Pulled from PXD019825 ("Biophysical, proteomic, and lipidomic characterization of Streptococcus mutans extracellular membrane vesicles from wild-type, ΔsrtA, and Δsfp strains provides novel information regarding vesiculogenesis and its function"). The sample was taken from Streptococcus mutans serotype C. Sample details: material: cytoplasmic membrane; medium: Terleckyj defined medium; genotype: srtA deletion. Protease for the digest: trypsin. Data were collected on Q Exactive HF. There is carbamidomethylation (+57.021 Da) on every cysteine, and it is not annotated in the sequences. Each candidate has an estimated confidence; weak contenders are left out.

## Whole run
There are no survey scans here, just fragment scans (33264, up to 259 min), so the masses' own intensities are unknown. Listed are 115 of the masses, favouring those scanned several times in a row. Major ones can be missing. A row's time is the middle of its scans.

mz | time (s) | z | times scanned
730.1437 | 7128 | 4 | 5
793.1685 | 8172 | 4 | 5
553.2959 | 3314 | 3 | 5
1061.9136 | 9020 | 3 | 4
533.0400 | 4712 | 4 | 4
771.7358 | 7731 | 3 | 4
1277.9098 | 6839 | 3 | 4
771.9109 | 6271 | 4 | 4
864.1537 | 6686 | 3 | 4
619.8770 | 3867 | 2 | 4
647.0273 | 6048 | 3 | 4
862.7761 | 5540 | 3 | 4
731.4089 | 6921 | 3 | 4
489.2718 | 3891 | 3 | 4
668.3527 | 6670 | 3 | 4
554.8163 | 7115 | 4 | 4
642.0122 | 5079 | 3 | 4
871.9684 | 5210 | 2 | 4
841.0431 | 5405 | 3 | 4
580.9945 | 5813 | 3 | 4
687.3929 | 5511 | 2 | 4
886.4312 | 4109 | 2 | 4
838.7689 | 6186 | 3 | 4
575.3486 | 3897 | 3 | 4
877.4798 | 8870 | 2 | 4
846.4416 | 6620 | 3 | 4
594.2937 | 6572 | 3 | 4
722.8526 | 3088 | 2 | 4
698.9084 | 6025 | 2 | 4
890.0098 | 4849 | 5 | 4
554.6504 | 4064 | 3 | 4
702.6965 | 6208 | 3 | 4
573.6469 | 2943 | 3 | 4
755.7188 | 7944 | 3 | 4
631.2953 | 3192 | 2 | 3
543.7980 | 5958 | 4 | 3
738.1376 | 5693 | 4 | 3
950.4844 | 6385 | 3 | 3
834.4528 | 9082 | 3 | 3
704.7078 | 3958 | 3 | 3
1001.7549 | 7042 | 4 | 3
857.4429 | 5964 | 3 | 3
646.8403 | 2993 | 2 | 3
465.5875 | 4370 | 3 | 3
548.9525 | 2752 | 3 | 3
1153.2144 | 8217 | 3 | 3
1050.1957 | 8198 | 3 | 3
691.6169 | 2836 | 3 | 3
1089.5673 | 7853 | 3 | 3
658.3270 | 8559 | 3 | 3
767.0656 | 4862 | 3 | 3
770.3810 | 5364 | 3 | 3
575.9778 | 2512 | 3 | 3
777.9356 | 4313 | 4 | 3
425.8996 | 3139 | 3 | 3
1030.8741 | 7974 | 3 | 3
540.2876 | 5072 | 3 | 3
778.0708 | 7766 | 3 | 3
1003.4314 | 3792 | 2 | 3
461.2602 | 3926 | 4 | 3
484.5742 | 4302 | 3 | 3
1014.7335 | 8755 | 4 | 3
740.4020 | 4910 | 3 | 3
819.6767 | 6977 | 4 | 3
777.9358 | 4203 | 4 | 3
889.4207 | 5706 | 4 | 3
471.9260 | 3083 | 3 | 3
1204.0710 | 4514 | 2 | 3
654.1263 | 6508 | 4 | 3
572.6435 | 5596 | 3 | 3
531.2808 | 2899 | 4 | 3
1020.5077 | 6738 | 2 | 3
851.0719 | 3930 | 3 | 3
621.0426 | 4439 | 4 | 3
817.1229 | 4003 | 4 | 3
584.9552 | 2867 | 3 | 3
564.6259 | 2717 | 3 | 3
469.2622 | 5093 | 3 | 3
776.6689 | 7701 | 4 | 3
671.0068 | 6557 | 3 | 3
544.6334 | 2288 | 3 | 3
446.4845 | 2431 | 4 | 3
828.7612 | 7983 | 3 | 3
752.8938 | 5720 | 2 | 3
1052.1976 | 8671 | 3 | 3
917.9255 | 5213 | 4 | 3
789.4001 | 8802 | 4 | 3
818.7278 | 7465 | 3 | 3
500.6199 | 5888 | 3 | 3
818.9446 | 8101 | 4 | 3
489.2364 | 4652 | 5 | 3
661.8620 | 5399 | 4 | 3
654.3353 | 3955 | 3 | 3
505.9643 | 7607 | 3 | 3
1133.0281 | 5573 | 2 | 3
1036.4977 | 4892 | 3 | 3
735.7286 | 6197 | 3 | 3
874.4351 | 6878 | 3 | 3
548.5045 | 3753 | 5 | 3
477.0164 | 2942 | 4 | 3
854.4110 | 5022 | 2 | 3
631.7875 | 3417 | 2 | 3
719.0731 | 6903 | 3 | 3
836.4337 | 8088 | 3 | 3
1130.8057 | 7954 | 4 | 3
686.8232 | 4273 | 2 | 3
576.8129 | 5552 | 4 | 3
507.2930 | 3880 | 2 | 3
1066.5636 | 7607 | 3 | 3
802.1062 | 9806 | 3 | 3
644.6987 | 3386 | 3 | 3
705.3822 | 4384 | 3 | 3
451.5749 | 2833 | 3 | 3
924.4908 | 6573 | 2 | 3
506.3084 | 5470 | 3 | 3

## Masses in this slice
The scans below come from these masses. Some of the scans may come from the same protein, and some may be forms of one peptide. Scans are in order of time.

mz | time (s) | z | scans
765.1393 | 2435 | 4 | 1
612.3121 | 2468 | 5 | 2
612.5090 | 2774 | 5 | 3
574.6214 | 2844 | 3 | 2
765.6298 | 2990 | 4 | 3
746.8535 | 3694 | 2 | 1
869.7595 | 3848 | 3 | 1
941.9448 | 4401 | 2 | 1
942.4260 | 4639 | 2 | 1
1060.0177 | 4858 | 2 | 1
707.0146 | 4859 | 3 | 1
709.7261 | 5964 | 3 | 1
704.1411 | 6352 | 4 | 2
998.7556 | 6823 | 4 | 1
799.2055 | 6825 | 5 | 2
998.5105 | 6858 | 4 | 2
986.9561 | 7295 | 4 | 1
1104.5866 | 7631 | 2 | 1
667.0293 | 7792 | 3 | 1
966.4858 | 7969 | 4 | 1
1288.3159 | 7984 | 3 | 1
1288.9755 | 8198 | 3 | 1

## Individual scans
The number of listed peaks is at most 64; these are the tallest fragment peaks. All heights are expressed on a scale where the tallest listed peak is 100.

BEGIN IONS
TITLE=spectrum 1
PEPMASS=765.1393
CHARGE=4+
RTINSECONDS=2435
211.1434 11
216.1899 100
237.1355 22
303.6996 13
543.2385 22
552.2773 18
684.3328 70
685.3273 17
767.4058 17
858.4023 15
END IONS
Leading candidate: HVSKDTVPLLPNGHHPAFPGNGTPPNDKN (prob. 60%) or none of these (prob. 40%)
Protein: Carbohydrate-binding domain-containing protein (SMU_63c, Q8DWI5), if the peptide is right
Peak assignments:
b2: 237.14
int PNGHH: 543.24
int PPNDK: 552.28
y6: 684.33
b7: 767.41

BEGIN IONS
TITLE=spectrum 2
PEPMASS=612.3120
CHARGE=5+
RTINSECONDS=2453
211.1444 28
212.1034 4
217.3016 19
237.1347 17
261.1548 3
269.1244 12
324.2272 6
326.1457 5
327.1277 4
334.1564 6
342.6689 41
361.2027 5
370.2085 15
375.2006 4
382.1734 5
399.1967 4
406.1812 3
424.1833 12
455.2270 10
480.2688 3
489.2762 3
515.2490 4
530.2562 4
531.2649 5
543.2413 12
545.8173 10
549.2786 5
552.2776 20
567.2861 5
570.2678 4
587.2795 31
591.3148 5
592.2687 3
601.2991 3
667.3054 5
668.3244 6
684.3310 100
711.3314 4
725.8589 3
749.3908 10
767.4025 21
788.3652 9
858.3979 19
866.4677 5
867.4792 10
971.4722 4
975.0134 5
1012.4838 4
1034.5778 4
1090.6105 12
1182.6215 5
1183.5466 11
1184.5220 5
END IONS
Leading candidate: HVSKDTVPLLPNGHHPAFPGNGTPPNDKN (prob. 90%)
Protein: Carbohydrate-binding domain-containing protein (SMU_63c, Q8DWI5)
Peak assignments:
int PL: 211.14
int PN: 212.10
b2: 237.13
y2: 261.15
int PNG: 269.12
int PLL: 324.23
int PGNG: 326.15
int PND: 327.13
y6-NH3(2+): 334.16
y6(2+): 342.67
b7-H2O(2+): 375.20
int PNGH: 406.18
int PPND: 424.18
int PNDK: 455.23
b9-H2O(2+): 480.27
b9(2+): 489.28
int PNGHH: 543.24
b10(2+): 545.82
b5-H2O: 549.28
int PPNDK: 552.28
b5: 567.29
y5: 587.28
y6-NH3: 667.31
b6: 668.32
y6: 684.33
b7-H2O: 749.39
b7: 767.40
b10: 1090.61

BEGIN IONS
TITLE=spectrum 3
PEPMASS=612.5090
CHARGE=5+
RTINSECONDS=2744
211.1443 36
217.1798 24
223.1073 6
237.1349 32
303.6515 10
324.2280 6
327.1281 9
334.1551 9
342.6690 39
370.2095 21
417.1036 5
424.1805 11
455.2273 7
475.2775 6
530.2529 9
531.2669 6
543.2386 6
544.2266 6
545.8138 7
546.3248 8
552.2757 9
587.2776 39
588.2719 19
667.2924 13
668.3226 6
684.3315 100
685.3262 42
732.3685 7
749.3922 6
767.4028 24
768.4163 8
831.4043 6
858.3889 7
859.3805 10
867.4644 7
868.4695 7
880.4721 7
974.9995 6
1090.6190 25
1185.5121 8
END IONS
Relative to scan 2, this peptide measures about 0.99 Da heavier. Shared peaks include scan 2's b2, b7, b10, b10(2+), y5, y6 and y6(2+).
Leading candidate: HVSKDTVPLLPN(+0.98)GHHPAFPGNGTPPNDKN (prob. 60%) or HVSKDTVPLLPNGHHPAFPGN(+0.98)GTPPNDKN (prob. 15%) or none of these (prob. 25%)
Protein: Carbohydrate-binding domain-containing protein (SMU_63c, Q8DWI5), if the peptide is right
Peak assignments (best match):
int PL: 211.14
b2: 237.13
int PLL: 324.23
int PND: 327.13
y6-NH3(2+): 334.16
y6(2+): 342.67
int PPND: 424.18
int PNDK: 455.23
int PN(+0.98)GHH: 544.23
b10(2+): 545.81
int PPNDK: 552.28
y5: 587.28
y6-NH3: 667.29
y6: 684.33
y21(3+): 732.37
b7-H2O: 749.39
b7: 767.40
y24(3+): 831.40
b18(2+): 975.00
b10: 1090.62

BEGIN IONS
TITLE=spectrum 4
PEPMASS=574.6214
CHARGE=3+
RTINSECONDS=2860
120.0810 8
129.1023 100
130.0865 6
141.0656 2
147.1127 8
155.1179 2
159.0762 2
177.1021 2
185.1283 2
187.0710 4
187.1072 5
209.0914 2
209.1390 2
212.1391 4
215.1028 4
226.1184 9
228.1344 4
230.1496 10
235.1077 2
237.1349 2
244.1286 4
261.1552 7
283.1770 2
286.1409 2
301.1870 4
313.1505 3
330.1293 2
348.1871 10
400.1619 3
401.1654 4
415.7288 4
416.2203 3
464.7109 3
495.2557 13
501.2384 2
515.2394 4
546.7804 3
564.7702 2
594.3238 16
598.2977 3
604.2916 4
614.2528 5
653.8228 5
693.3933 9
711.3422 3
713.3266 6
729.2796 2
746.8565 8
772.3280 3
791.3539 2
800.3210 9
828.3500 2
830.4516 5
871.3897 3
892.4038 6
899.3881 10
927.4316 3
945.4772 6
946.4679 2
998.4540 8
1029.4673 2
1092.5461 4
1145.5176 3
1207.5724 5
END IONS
Leading candidate: TKADVDFDHVVFSNK (prob. 99%)
Protein: Carbohydrate-binding domain-containing protein (SMU_63c, Q8DWI5)
Peak assignments:
imm. F: 120.08
y1-H2O: 129.10
y1-NH3: 130.09
y1: 147.11
int AD-CO: 159.08
int AD: 187.07
int DV-CO: 187.11
int HV-CO: 209.14
b2-H2O: 212.14
int DV: 215.10
b2: 230.15
int FS: 235.11
int HV: 237.13
y2-NH3: 244.13
y2: 261.16
b3-H2O: 283.18
int ADV: 286.14
b3: 301.19
int DVD: 330.13
y3: 348.19
int FDH: 400.16
int ADVD: 401.17
y7(2+): 415.73
y4: 495.26
b9(2+): 515.24
y9(2+): 546.78
b10(2+): 564.77
y5: 594.32
y10(2+): 604.29
y11(2+): 653.82
y6: 693.39
y12(2+): 711.34
y13(2+): 746.86
y7: 830.45
b8: 892.40
y8: 945.48
b9: 1029.47
y9: 1092.55
y10: 1207.57

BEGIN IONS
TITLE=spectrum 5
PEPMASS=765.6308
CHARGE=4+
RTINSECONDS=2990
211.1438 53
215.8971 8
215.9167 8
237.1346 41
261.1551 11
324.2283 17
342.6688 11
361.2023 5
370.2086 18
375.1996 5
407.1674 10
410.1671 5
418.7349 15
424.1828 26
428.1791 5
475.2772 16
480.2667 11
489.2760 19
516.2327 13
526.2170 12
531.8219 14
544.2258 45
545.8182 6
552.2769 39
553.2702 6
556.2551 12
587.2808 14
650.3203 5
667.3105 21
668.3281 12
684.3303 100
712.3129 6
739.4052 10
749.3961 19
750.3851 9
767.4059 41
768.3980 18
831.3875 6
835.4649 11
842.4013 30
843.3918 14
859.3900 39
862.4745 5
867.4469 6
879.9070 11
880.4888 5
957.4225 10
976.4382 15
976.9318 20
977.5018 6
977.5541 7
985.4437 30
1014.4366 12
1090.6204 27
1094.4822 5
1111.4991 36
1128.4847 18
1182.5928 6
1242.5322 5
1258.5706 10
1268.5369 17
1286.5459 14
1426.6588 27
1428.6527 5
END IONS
Leading candidate: HVSKDTVPLLPNGHHPAFPGN(+0.98)GTPPNDKN with an M+1 precursor (prob. 90%)
Protein: Carbohydrate-binding domain-containing protein (SMU_63c, Q8DWI5)
Peak assignments:
int PL: 211.14
b2: 237.13
y2: 261.16
int PLL: 324.23
y6(2+): 342.67
b7-H2O(2+): 375.20
int PPND: 424.18
int PGN(+0.98)GT: 428.18
b9-H2O(2+): 480.27
b9(2+): 489.28
b10(2+): 545.82
int PPNDK: 552.28
y11(2+): 556.26
y5: 587.28
b6-H2O: 650.32
y6-NH3: 667.31
b6: 668.33
y6: 684.33
b14-H2O(2+): 739.41
b7-H2O: 749.40
b7-NH3: 750.39
b7: 767.41
y8: 842.40
y9: 957.42
y19-NH3(2+): 976.44
y19-NH3(2+)+i: 976.93
b9: 977.55
y10: 1014.44
b10: 1090.62
y11-NH3: 1094.48
y11: 1111.50
y12: 1258.57
y14: 1426.66

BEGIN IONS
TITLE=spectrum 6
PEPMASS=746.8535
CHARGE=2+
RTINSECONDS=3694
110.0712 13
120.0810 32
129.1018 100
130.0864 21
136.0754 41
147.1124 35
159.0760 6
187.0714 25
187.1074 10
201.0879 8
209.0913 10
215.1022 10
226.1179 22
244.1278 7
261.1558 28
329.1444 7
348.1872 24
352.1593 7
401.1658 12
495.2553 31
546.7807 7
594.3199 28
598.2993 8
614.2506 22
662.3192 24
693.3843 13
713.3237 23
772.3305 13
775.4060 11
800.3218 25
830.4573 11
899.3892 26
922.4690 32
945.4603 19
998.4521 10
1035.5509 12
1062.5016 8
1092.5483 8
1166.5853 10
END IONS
Compared with scan 4, this peptide measures about 229.15 Da lighter. The peaks in common include that scan's y2, y3, y4, y5, y6, y7, y9 and y9(2+). Moved by the same mass: scan 4's b9 to 800.32 (b7 here).
Leading candidate: ADVDFDHVVFSNK (prob. 99%)
Protein: Carbohydrate-binding domain-containing protein (SMU_63c, Q8DWI5)
Peak assignments:
imm. H: 110.07
imm. F: 120.08
y1-H2O: 129.10
y1-NH3: 130.09
y1: 147.11
a2: 159.08
b2: 187.07
int DV-CO: 187.11
int DV: 215.10
y2-NH3: 244.13
y2: 261.16
y3: 348.19
int DHV: 352.16
b4: 401.17
y4: 495.26
y9(2+): 546.78
y5: 594.32
y6: 693.38
b7: 800.32
y7: 830.46
b8: 899.39
b9: 998.45
y9: 1092.55

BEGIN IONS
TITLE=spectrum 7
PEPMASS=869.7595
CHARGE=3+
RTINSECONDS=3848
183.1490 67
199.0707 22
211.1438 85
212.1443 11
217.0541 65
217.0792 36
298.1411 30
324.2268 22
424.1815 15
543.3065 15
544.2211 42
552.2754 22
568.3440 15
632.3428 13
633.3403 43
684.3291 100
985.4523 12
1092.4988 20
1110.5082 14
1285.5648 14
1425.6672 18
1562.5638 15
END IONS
Leading candidate: DTVPLLPN(+0.98)GHHPAFPGNGTPPNDKN (prob. 50%) or DTVPLLPNGHHPAFPGNGTPPNDKN with an M+1 precursor (prob. 10%) or none of these (prob. 40%)
Protein: Carbohydrate-binding domain-containing protein (SMU_63c, Q8DWI5), if the peptide is right
Peak assignments (best match):
b2-H2O: 199.07
b2: 217.08
b3-H2O: 298.14
int PLL: 324.23
int PPND: 424.18
int PPNDK: 552.28
y6: 684.33
y11-H2O: 1092.50
y11: 1110.51
y14: 1425.67

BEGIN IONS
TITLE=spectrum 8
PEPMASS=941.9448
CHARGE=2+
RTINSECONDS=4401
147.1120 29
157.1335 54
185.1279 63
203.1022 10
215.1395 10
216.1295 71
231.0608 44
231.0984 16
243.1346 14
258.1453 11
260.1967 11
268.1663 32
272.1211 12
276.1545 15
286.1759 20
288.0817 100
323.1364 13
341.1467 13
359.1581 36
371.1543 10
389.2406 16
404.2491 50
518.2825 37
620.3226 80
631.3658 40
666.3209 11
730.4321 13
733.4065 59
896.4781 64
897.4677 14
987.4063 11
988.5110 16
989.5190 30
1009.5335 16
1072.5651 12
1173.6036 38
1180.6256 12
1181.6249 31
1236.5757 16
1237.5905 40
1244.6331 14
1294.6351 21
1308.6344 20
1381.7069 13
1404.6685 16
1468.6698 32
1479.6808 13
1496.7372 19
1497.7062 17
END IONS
Leading candidate: DDGVDSNGNLYITDGSLK (prob. 90%)
Protein: Carbohydrate-binding domain-containing protein (SMU_63c, Q8DWI5)
Peak assignments:
y1: 147.11
b2: 231.06
int GSL: 258.15
y2: 260.20
b3: 288.08
int GVDS: 359.16
y4: 404.25
y6: 620.32
y7: 733.41
y8: 896.48
b10: 987.41
y11: 1180.63
y13: 1381.71
y14-NH3: 1479.68
y14: 1496.74

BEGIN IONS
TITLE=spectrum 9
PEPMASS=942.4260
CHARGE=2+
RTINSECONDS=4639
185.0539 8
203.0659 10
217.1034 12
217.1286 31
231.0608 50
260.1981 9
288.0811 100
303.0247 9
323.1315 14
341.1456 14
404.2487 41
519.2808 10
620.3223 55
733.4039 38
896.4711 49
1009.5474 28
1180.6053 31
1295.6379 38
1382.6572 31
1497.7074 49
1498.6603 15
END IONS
Relative to scan 8, this peptide measures about 0.96 Da heavier. Shared peaks include scan 8's b2, b3, y2, y4, y6, y7, y8 and y11. Moved by the same mass: scan 8's y13 to 1382.66, y14 to 1497.71.
Leading candidate: DDGVDSN(+0.98)GNLYITDGSLK (prob. 98%)
Protein: Carbohydrate-binding domain-containing protein (SMU_63c, Q8DWI5)
Peak assignments:
a2: 203.07
b2: 231.06
y2: 260.20
b3: 288.08
y4: 404.25
y5: 519.28
y6: 620.32
y7: 733.40
y8: 896.47
y9: 1009.55
y11: 1180.61
y12: 1295.64
y13: 1382.66
y14: 1497.71

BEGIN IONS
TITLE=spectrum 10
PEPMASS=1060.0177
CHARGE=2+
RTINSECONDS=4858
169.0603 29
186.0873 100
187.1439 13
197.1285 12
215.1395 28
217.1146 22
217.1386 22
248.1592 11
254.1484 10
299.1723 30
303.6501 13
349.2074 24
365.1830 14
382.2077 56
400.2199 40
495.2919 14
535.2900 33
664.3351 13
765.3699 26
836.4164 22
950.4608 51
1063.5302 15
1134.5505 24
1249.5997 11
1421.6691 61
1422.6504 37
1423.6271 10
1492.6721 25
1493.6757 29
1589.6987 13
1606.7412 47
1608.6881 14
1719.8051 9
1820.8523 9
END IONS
Leading candidate: GQITINAGDDAINATEWTTK (prob. 99%)
Protein: Carbohydrate-binding domain-containing protein (SMU_63c, Q8DWI5)
Peak assignments:
b2-NH3: 169.06
b2: 186.09
int IT-CO: 187.14
int IT-H2O: 197.13
int IT: 215.14
y2: 248.16
b3: 299.17
y3: 349.21
b4-H2O: 382.21
b4: 400.22
b5-H2O: 495.29
y4: 535.29
y5: 664.34
y6: 765.37
y7: 836.42
y8: 950.46
y9: 1063.53
y11: 1249.60
y13: 1421.67
y14: 1492.67
y14+i: 1493.68
y15-NH3: 1589.70
y15: 1606.74
y16: 1719.81
y17: 1820.85

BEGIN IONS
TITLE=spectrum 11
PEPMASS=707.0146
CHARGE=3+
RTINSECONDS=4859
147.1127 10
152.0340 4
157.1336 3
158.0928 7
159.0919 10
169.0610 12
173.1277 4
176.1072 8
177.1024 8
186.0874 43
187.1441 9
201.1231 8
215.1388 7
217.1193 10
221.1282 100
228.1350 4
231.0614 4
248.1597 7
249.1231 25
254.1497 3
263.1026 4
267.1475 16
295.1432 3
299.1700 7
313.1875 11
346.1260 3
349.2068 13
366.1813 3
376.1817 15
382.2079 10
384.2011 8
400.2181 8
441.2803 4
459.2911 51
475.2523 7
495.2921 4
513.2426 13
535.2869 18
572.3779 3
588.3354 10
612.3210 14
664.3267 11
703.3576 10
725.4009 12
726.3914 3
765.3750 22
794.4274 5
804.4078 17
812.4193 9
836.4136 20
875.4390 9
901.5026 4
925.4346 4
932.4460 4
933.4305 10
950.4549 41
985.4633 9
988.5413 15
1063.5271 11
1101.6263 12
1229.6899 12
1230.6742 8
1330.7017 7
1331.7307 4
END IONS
The same neutral mass as scan 10, in a different charge state and at about the same time. Shared peaks include scan 10's y2, y3, y4, y5, y6, y7, y8 and y9.
Leading candidate: GQITINAGDDAINATEWTTK (prob. 99%)
Protein: Carbohydrate-binding domain-containing protein (SMU_63c, Q8DWI5)
Peak assignments:
y1: 147.11
a2: 158.09
imm. W: 159.09
b2-NH3: 169.06
b2: 186.09
y2: 248.16
b3: 299.17
y3: 349.21
b4-H2O: 382.21
b4: 400.22
b5-H2O: 495.29
y4: 535.29
y5: 664.33
y6: 765.38
y7: 836.41
y8-H2O: 932.45
y8-NH3: 933.43
y8: 950.45
b10: 985.46
y9: 1063.53
Likely also present: TFFFDETGALSNNTLPSKK, 3+, precursor 706.36. Ions: b2 249.12, y4 459.29, y5 572.38, y8 901.50, y9 988.54, y10 1101.63

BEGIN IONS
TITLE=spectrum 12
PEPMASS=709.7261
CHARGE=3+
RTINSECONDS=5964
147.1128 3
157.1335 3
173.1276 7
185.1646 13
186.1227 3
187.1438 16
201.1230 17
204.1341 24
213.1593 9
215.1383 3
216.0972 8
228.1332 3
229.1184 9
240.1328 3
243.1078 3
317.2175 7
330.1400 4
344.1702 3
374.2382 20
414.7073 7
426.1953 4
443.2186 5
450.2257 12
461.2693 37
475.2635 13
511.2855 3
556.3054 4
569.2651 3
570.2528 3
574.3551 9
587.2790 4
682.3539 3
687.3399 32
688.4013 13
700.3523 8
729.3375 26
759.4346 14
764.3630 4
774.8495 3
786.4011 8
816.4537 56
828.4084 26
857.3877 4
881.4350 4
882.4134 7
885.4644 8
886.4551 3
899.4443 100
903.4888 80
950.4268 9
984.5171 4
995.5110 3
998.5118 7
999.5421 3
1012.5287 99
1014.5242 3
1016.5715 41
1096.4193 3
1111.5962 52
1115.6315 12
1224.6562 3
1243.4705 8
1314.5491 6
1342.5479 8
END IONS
Leading candidate: KDIENEVAIVISGANISGIGK (prob. 99%)
Protein: Carbohydrate-binding domain-containing protein (SMU_63c, Q8DWI5)
Peak assignments:
y1: 147.11
int IS-CO: 173.13
int IV-CO: 185.16
y2-H2O: 186.12
int IS: 201.12
y2: 204.13
int IV: 213.16
int SGA: 216.10
int NI: 228.13
int DI: 229.12
int GAN: 243.11
y3: 317.22
int SGAN: 330.14
y4: 374.24
b7(2+): 414.71
b8(2+): 450.23
y5: 461.27
b10(2+): 556.31
y6: 574.36
y7: 688.40
b6: 729.34
y8: 759.43
y9: 816.45
b7: 828.41
b8-H2O: 881.44
b8-NH3: 882.41
y10-NH3: 886.46
b8: 899.44
y10: 903.49
b9-NH3: 995.51
y11-NH3: 999.54
b9: 1012.53
y11: 1016.57
b10: 1111.60
y12: 1115.63

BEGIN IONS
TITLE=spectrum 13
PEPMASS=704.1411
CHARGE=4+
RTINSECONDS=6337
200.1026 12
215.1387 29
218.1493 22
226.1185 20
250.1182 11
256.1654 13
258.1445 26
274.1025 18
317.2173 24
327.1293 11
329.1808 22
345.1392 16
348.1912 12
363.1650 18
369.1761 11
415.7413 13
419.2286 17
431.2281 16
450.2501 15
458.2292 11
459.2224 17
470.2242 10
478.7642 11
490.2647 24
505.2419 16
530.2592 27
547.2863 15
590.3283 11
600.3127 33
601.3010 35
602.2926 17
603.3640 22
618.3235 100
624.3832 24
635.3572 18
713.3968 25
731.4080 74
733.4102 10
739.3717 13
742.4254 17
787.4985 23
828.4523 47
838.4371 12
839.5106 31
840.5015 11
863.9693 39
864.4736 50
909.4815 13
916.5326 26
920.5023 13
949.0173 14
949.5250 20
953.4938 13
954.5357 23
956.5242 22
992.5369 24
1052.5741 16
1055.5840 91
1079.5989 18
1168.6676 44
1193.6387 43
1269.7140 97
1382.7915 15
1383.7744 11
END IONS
Leading candidate: QAYIAAIVSGLAGDTITITDSKGHIVAK (prob. 99%)
Protein: Carbohydrate-binding domain-containing protein (SMU_63c, Q8DWI5)
Peak assignments:
b2: 200.10
int TI: 215.14
y2: 218.15
int IAA: 256.17
int SGL: 258.14
int GDT: 274.10
y3: 317.22
int SGLA: 329.18
int AGDT: 345.14
int AYI: 348.19
b3: 363.17
int AYIA: 419.23
b4-NH3: 459.22
b5-NH3: 530.26
b5: 547.29
a6: 590.33
b6-H2O: 600.31
b6-NH3: 601.30
b6: 618.32
y6: 624.38
y12(2+): 635.36
b7-H2O: 713.40
b7: 731.41
y14(2+): 742.43
y16(2+): 828.45
y8: 839.51
y17(2+): 863.97
y17(2+)+i: 864.47
y18(2+): 920.50
y19(2+): 949.02
y19(2+)+i: 949.53
y9: 954.54
b10-H2O: 956.52
y20(2+): 992.54
y10: 1055.58
y11: 1168.67
y12: 1269.71
y13: 1382.79

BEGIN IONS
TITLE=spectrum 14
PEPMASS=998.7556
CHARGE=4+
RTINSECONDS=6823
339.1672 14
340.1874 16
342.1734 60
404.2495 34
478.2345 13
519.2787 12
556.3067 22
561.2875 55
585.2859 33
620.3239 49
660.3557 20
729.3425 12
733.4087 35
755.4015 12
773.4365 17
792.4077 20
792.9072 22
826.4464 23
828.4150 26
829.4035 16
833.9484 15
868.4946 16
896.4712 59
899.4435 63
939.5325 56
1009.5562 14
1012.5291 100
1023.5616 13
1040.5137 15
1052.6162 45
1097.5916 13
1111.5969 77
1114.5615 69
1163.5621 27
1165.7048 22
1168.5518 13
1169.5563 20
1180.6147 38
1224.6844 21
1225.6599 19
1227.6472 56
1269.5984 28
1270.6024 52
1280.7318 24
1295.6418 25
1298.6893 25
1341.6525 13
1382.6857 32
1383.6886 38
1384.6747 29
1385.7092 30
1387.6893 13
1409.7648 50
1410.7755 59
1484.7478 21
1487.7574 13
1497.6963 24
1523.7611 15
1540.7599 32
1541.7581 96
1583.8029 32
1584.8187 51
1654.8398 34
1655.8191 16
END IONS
Compared with scan 9, this peptide measures about 2108.16 Da heavier. Recurring here: that scan's y6, y7, y8, y9, y11, y12, y13 and y14.
Leading candidate: KDIENEVAIVISGANISGIGKDDGVDSN(+0.98)GNLYITDGSLK (prob. 90%)
Protein: Carbohydrate-binding domain-containing protein (SMU_63c, Q8DWI5)
Peak assignments:
b3-NH3: 340.19
y4: 404.25
y5: 519.28
b10(2+): 556.31
y6: 620.32
b6: 729.34
y7: 733.41
b7: 828.42
b16(2+): 833.95
y8: 896.47
b8: 899.44
y9: 1009.56
b9: 1012.53
b10: 1111.60
y23(2+): 1163.56
y11: 1180.61
b11: 1224.68
y12: 1295.64
y13: 1382.69
y13+i: 1383.69
y28(2+): 1384.67
y14: 1497.70

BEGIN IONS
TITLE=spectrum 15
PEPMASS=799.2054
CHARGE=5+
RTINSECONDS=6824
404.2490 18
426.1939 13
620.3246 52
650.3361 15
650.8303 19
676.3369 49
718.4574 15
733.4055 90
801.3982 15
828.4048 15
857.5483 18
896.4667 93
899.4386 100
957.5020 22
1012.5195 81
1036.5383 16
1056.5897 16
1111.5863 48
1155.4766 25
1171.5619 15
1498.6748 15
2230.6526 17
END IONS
Leading candidate: KDIENEVAIVISGANISGIGKDDGVDSN(+0.98)GNLYITDGSLK (prob. 35%) or KDIENEVAIVISGAN(+0.98)ISGIGKDDGVDSNGNLYITDGSLK (prob. 10%) or KDIENEVAIVISGANISGIGKDDGVDSNGNLYITDGSLK with an M+1 precursor (prob. 5%) or KDIENEVAIVISGANISGIGKDDGVDSNGN(+0.98)LYITDGSLK (prob. 5%) or none of these (prob. 45%)
Protein: Carbohydrate-binding domain-containing protein (SMU_63c, Q8DWI5), if the peptide is right
Peak assignments (best match):
y4: 404.25
y6: 620.32
y7: 733.41
b7: 828.40
y8: 896.47
b8: 899.44
b9: 1012.52
b10: 1111.59

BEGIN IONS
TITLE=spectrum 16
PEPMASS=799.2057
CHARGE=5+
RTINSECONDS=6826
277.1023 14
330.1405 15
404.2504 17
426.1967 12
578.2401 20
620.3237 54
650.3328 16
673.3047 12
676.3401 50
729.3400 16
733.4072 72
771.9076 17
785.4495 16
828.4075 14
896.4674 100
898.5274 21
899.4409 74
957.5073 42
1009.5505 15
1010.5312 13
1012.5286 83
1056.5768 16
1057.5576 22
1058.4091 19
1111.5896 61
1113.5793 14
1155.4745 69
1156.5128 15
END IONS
Same neutral mass as scan 14, in a different charge state and at about the same time. The peaks in common include scan 14's b8, b9, b10, y4, y6, y7, y8 and y9.
Leading candidate: KDIENEVAIVISGANISGIGKDDGVDSN(+0.98)GNLYITDGSLK (prob. 50%) or KDIENEVAIVISGAN(+0.98)ISGIGKDDGVDSNGNLYITDGSLK (prob. 15%) or KDIENEVAIVISGANISGIGKDDGVDSNGN(+0.98)LYITDGSLK (prob. 15%) or KDIENEVAIVISGANISGIGKDDGVDSNGNLYITDGSLK with an M+1 precursor (prob. 10%)
Protein: Carbohydrate-binding domain-containing protein (SMU_63c, Q8DWI5)
Peak assignments (best match):
int SGAN: 330.14
y4: 404.25
y6: 620.32
b6: 729.34
y7: 733.41
b7: 828.41
y8: 896.47
b8: 899.44
y9: 1009.55
b9: 1012.53
b10: 1111.59

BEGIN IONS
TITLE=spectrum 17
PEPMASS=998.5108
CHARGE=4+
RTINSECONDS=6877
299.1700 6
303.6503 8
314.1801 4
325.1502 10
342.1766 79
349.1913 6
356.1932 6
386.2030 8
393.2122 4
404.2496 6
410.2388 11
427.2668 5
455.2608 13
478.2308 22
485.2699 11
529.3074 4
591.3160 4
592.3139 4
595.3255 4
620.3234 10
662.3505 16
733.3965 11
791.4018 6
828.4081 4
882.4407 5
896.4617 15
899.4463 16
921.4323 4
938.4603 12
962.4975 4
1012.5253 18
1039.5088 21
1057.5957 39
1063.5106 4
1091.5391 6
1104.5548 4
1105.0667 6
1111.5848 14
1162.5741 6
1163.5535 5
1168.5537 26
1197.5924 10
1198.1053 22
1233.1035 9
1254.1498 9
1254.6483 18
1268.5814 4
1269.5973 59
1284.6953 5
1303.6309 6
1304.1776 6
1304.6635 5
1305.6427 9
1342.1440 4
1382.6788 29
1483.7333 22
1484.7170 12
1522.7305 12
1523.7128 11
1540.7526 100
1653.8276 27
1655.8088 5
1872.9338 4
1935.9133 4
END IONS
Compared with scan 14, this peptide measures about 0.98 Da lighter. The peaks in common include that scan's b7, b8, b9, b10, y4, y6, y7 and y8.
Leading candidate: KDIENEVAIVISGANISGIGKDDGVDSNGNLYITDGSLK (prob. 60%) or none of these (prob. 40%)
Protein: Carbohydrate-binding domain-containing protein (SMU_63c, Q8DWI5), if the peptide is right
Peak assignments:
y4: 404.25
y6: 620.32
y7: 733.40
b7: 828.41
y8: 896.46
b8: 899.45
b9: 1012.53
b10: 1111.58
y26-NH3(2+): 1303.63
b26(2+): 1305.64

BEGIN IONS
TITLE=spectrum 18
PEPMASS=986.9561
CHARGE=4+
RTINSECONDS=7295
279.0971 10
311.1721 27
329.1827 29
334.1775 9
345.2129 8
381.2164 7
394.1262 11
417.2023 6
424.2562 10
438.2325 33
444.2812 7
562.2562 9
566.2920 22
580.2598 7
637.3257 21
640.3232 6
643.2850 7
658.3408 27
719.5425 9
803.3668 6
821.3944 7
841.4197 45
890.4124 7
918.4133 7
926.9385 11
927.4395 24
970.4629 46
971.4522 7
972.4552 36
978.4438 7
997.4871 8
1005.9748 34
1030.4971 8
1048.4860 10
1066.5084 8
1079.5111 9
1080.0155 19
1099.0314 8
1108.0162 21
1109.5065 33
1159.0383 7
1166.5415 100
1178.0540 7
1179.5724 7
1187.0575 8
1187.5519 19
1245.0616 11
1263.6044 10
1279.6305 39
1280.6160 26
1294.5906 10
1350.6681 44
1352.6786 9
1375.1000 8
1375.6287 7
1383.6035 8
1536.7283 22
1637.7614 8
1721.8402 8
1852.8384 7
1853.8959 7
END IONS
Leading candidate: IQSITDYSSAIDYDGTGFASGGTTWAIGHMGFAQGFSK (prob. 99%)
Protein: Carbohydrate-binding domain-containing protein (SMU_63c, Q8DWI5)
Peak assignments:
int DY: 279.10
b3-H2O: 311.17
b3: 329.18
y3: 381.22
int DYD: 394.13
b4-H2O: 424.26
y4: 438.23
y5: 566.29
y6: 637.33
y12(2+): 640.32
b6: 658.34
b7: 821.39
y8: 841.42
b8-H2O: 890.41
y18-NH3(2+): 918.41
y18(2+): 926.94
y18(2+)+i: 927.44
y19(2+): 970.46
y9: 972.46
b9-NH3: 978.44
y20(2+): 1005.97
b10-H2O: 1048.49
b10: 1066.51
y21(2+): 1079.51
y21(2+)+i: 1080.02
y22-H2O(2+): 1099.03
y22(2+): 1108.02
y10: 1109.51
y11: 1166.54
y24-H2O(2+): 1178.05
b11: 1179.57
y24(2+): 1187.06
y24(2+)+i: 1187.55
y12: 1279.63
b12: 1294.59
y13: 1350.67
y27-NH3(2+): 1375.10
y27(2+): 1383.60
y14: 1536.73
y15: 1637.76
y16-NH3: 1721.84

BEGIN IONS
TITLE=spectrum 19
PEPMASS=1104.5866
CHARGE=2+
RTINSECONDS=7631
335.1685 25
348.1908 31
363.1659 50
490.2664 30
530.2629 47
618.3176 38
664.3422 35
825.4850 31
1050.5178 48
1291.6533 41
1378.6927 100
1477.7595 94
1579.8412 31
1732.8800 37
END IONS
Compared with scan 13, the neutral mass is about 605.38 Da lighter. Recurring here: scan 13's b3 and b6. Shifted by that mass: scan 13's y12 to 664.34 (y6 here).
Leading candidate: QAYIAAIVSGLAGDTITITDSK (prob. 90%)
Protein: Carbohydrate-binding domain-containing protein (SMU_63c, Q8DWI5)
Peak assignments:
a3: 335.17
int AYI: 348.19
b3: 363.17
b6: 618.32
y6: 664.34
y10: 1050.52
y13: 1291.65
y14: 1378.69
y15: 1477.76

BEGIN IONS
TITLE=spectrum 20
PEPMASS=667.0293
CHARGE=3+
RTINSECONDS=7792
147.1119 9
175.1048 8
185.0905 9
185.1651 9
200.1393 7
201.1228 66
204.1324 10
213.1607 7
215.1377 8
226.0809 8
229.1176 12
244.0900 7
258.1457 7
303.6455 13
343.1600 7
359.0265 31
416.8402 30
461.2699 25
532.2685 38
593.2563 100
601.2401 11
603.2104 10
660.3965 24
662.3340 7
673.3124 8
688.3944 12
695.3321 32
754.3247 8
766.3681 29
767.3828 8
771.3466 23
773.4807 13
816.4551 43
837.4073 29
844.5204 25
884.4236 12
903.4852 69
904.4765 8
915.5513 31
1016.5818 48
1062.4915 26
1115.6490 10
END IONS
Compared with scan 12, this peptide measures about 128.09 Da lighter. Shared peaks include scan 12's y1, y2, y5, y7, y9, y10, y11 and y12. Moved by the same mass: scan 12's b6 to 601.24 (b5 here), b8 to 771.35 (b7 here), b9 to 884.42 (b8 here).
Leading candidate: DIENEVAIVISGANISGIGK (prob. 99%)
Protein: Carbohydrate-binding domain-containing protein (SMU_63c, Q8DWI5)
Peak assignments:
y1: 147.11
a2: 201.12
y2: 204.13
b2: 229.12
int ISG: 258.15
int NEV: 343.16
y5: 461.27
b5: 601.24
y7: 688.39
b7-NH3: 754.32
b7: 771.35
y9: 816.46
b8: 884.42
y10: 903.49
y11: 1016.58
y12: 1115.65
Likely also present: IGYNLELSGDVAAYGQAEK, 3+, precursor 666.66. Ions: y5 532.27, y6 695.33, y7 766.37, y8 837.41

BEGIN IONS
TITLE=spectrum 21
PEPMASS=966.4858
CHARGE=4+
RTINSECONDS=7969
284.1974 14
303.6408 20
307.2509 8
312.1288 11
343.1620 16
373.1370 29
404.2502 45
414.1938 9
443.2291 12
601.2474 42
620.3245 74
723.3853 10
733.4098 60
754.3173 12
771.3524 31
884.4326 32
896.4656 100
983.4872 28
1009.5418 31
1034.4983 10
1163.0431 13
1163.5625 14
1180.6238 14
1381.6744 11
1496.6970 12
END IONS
Relative to scan 20, the neutral mass is about 1863.85 Da heavier. The peaks in common include scan 20's b5, b7 and b8.
Leading candidate: DIENEVAIVISGANISGIGKDDGVDSNGNLYITDGSLK (prob. 90%)
Protein: Carbohydrate-binding domain-containing protein (SMU_63c, Q8DWI5)
Peak assignments:
int VAI: 284.20
int NEV: 343.16
int ENE: 373.14
y4: 404.25
b5: 601.25
y6: 620.32
y7: 733.41
b7-NH3: 754.32
b7: 771.35
b8: 884.43
y8: 896.47
b9: 983.49
y9: 1009.54
y20(2+): 1034.50
y23(2+): 1163.04
y11: 1180.62
y13: 1381.67
y14: 1496.70

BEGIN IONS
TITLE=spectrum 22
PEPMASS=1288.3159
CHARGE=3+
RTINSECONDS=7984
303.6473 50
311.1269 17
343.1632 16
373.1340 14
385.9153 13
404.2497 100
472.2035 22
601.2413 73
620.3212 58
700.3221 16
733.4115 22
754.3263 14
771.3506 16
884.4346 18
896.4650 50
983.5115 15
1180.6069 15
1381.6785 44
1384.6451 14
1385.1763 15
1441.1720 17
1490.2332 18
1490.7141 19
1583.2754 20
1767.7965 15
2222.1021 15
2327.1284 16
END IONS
The same neutral mass as scan 21, at another charge and at about the same time. Shared peaks include that scan's b7, b8, y4, y6, y7, y8, y11 and y13.
Leading candidate: DIENEVAIVISGANISGIGKDDGVDSNGNLYITDGSLK (prob. 90%)
Protein: Carbohydrate-binding domain-containing protein (SMU_63c, Q8DWI5)
Peak assignments:
int NEV: 343.16
int ENE: 373.13
y4: 404.25
b4: 472.20
b5: 601.24
y6: 620.32
b6: 700.32
y7: 733.41
b7-NH3: 754.33
b7: 771.35
b8: 884.43
y8: 896.47
b9: 983.51
y11: 1180.61
y13: 1381.68
y30(2+): 1490.23

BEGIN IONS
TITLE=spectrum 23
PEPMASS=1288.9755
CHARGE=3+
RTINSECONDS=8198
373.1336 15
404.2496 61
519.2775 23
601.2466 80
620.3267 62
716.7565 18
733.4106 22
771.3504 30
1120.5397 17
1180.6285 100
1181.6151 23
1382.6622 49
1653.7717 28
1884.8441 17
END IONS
Leading candidate: DIENEVAIVISGANISGIGKDDGVDSN(+0.98)GNLYITDGSLK with an M+1 precursor (prob. 50%) or DIENEVAIVISGANISGIGKDDGVDSNGN(+0.98)LYITDGSLK with an M+1 precursor (prob. 5%) or none of these (prob. 45%)
Protein: Carbohydrate-binding domain-containing protein (SMU_63c, Q8DWI5), if the peptide is right
Peak assignments (best match):
int ENE: 373.13
y4: 404.25
y5: 519.28
b5: 601.25
y6: 620.33
y7: 733.41
b7: 771.35
y11: 1180.63
y13: 1382.66

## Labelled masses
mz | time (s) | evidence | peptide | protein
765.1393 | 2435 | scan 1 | HVSKDTVPLLPNGHHPAFPGNGTPPNDKN (uncertain) | Carbohydrate-binding domain-containing protein (Q8DWI5), if the peptide is right
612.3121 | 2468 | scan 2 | HVSKDTVPLLPNGHHPAFPGNGTPPNDKN | Carbohydrate-binding domain-containing protein (Q8DWI5)
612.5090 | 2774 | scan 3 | HVSKDTVPLLPN(+0.98)GHHPAFPGNGTPPNDKN (uncertain) | Carbohydrate-binding domain-containing protein (Q8DWI5), if the peptide is right
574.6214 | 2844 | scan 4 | TKADVDFDHVVFSNK | Carbohydrate-binding domain-containing protein (Q8DWI5)
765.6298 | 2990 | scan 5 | HVSKDTVPLLPNGHHPAFPGN(+0.98)GTPPNDKN with an M+1 precursor | Carbohydrate-binding domain-containing protein (Q8DWI5)
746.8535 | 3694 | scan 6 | ADVDFDHVVFSNK | Carbohydrate-binding domain-containing protein (Q8DWI5)
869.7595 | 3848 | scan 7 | DTVPLLPN(+0.98)GHHPAFPGNGTPPNDKN (only a guess) | Carbohydrate-binding domain-containing protein (Q8DWI5), if the peptide is right
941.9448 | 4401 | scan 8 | DDGVDSNGNLYITDGSLK | Carbohydrate-binding domain-containing protein (Q8DWI5)
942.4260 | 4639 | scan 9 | DDGVDSN(+0.98)GNLYITDGSLK | Carbohydrate-binding domain-containing protein (Q8DWI5)
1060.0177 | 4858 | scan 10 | GQITINAGDDAINATEWTTK | Carbohydrate-binding domain-containing protein (Q8DWI5)
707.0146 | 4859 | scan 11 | GQITINAGDDAINATEWTTK | Carbohydrate-binding domain-containing protein (Q8DWI5)
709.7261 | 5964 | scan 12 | KDIENEVAIVISGANISGIGK | Carbohydrate-binding domain-containing protein (Q8DWI5)
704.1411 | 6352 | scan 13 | QAYIAAIVSGLAGDTITITDSKGHIVAK | Carbohydrate-binding domain-containing protein (Q8DWI5)
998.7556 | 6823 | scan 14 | KDIENEVAIVISGANISGIGKDDGVDSN(+0.98)GNLYITDGSLK | Carbohydrate-binding domain-containing protein (Q8DWI5)
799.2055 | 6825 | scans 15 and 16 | KDIENEVAIVISGANISGIGKDDGVDSN(+0.98)GNLYITDGSLK (uncertain) | Carbohydrate-binding domain-containing protein (Q8DWI5)
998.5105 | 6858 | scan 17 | KDIENEVAIVISGANISGIGKDDGVDSNGNLYITDGSLK (uncertain) | Carbohydrate-binding domain-containing protein (Q8DWI5), if the peptide is right
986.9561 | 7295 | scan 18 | IQSITDYSSAIDYDGTGFASGGTTWAIGHMGFAQGFSK | Carbohydrate-binding domain-containing protein (Q8DWI5)
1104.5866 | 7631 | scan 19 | QAYIAAIVSGLAGDTITITDSK | Carbohydrate-binding domain-containing protein (Q8DWI5)
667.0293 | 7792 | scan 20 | DIENEVAIVISGANISGIGK | Carbohydrate-binding domain-containing protein (Q8DWI5)
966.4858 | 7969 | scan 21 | DIENEVAIVISGANISGIGKDDGVDSNGNLYITDGSLK | Carbohydrate-binding domain-containing protein (Q8DWI5)
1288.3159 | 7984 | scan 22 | DIENEVAIVISGANISGIGKDDGVDSNGNLYITDGSLK | Carbohydrate-binding domain-containing protein (Q8DWI5)
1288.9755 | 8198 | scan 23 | DIENEVAIVISGANISGIGKDDGVDSN(+0.98)GNLYITDGSLK with an M+1 precursor (only a guess) | Carbohydrate-binding domain-containing protein (Q8DWI5), if the peptide is right

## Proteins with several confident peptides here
- Scans 2, 4, 5, 6, 8, 9, 10, 11, 12, 13, 14, 16, 18, 19, 20, 21 and 22: 12 peptides of Carbohydrate-binding domain-containing protein (SMU_63c, Q8DWI5). These scans cover residues 397-416, 429-505, 509-551 and 585-613 of its 613 residues. Scans 1, 3, 7, 15, 17 and 23 may belong here too.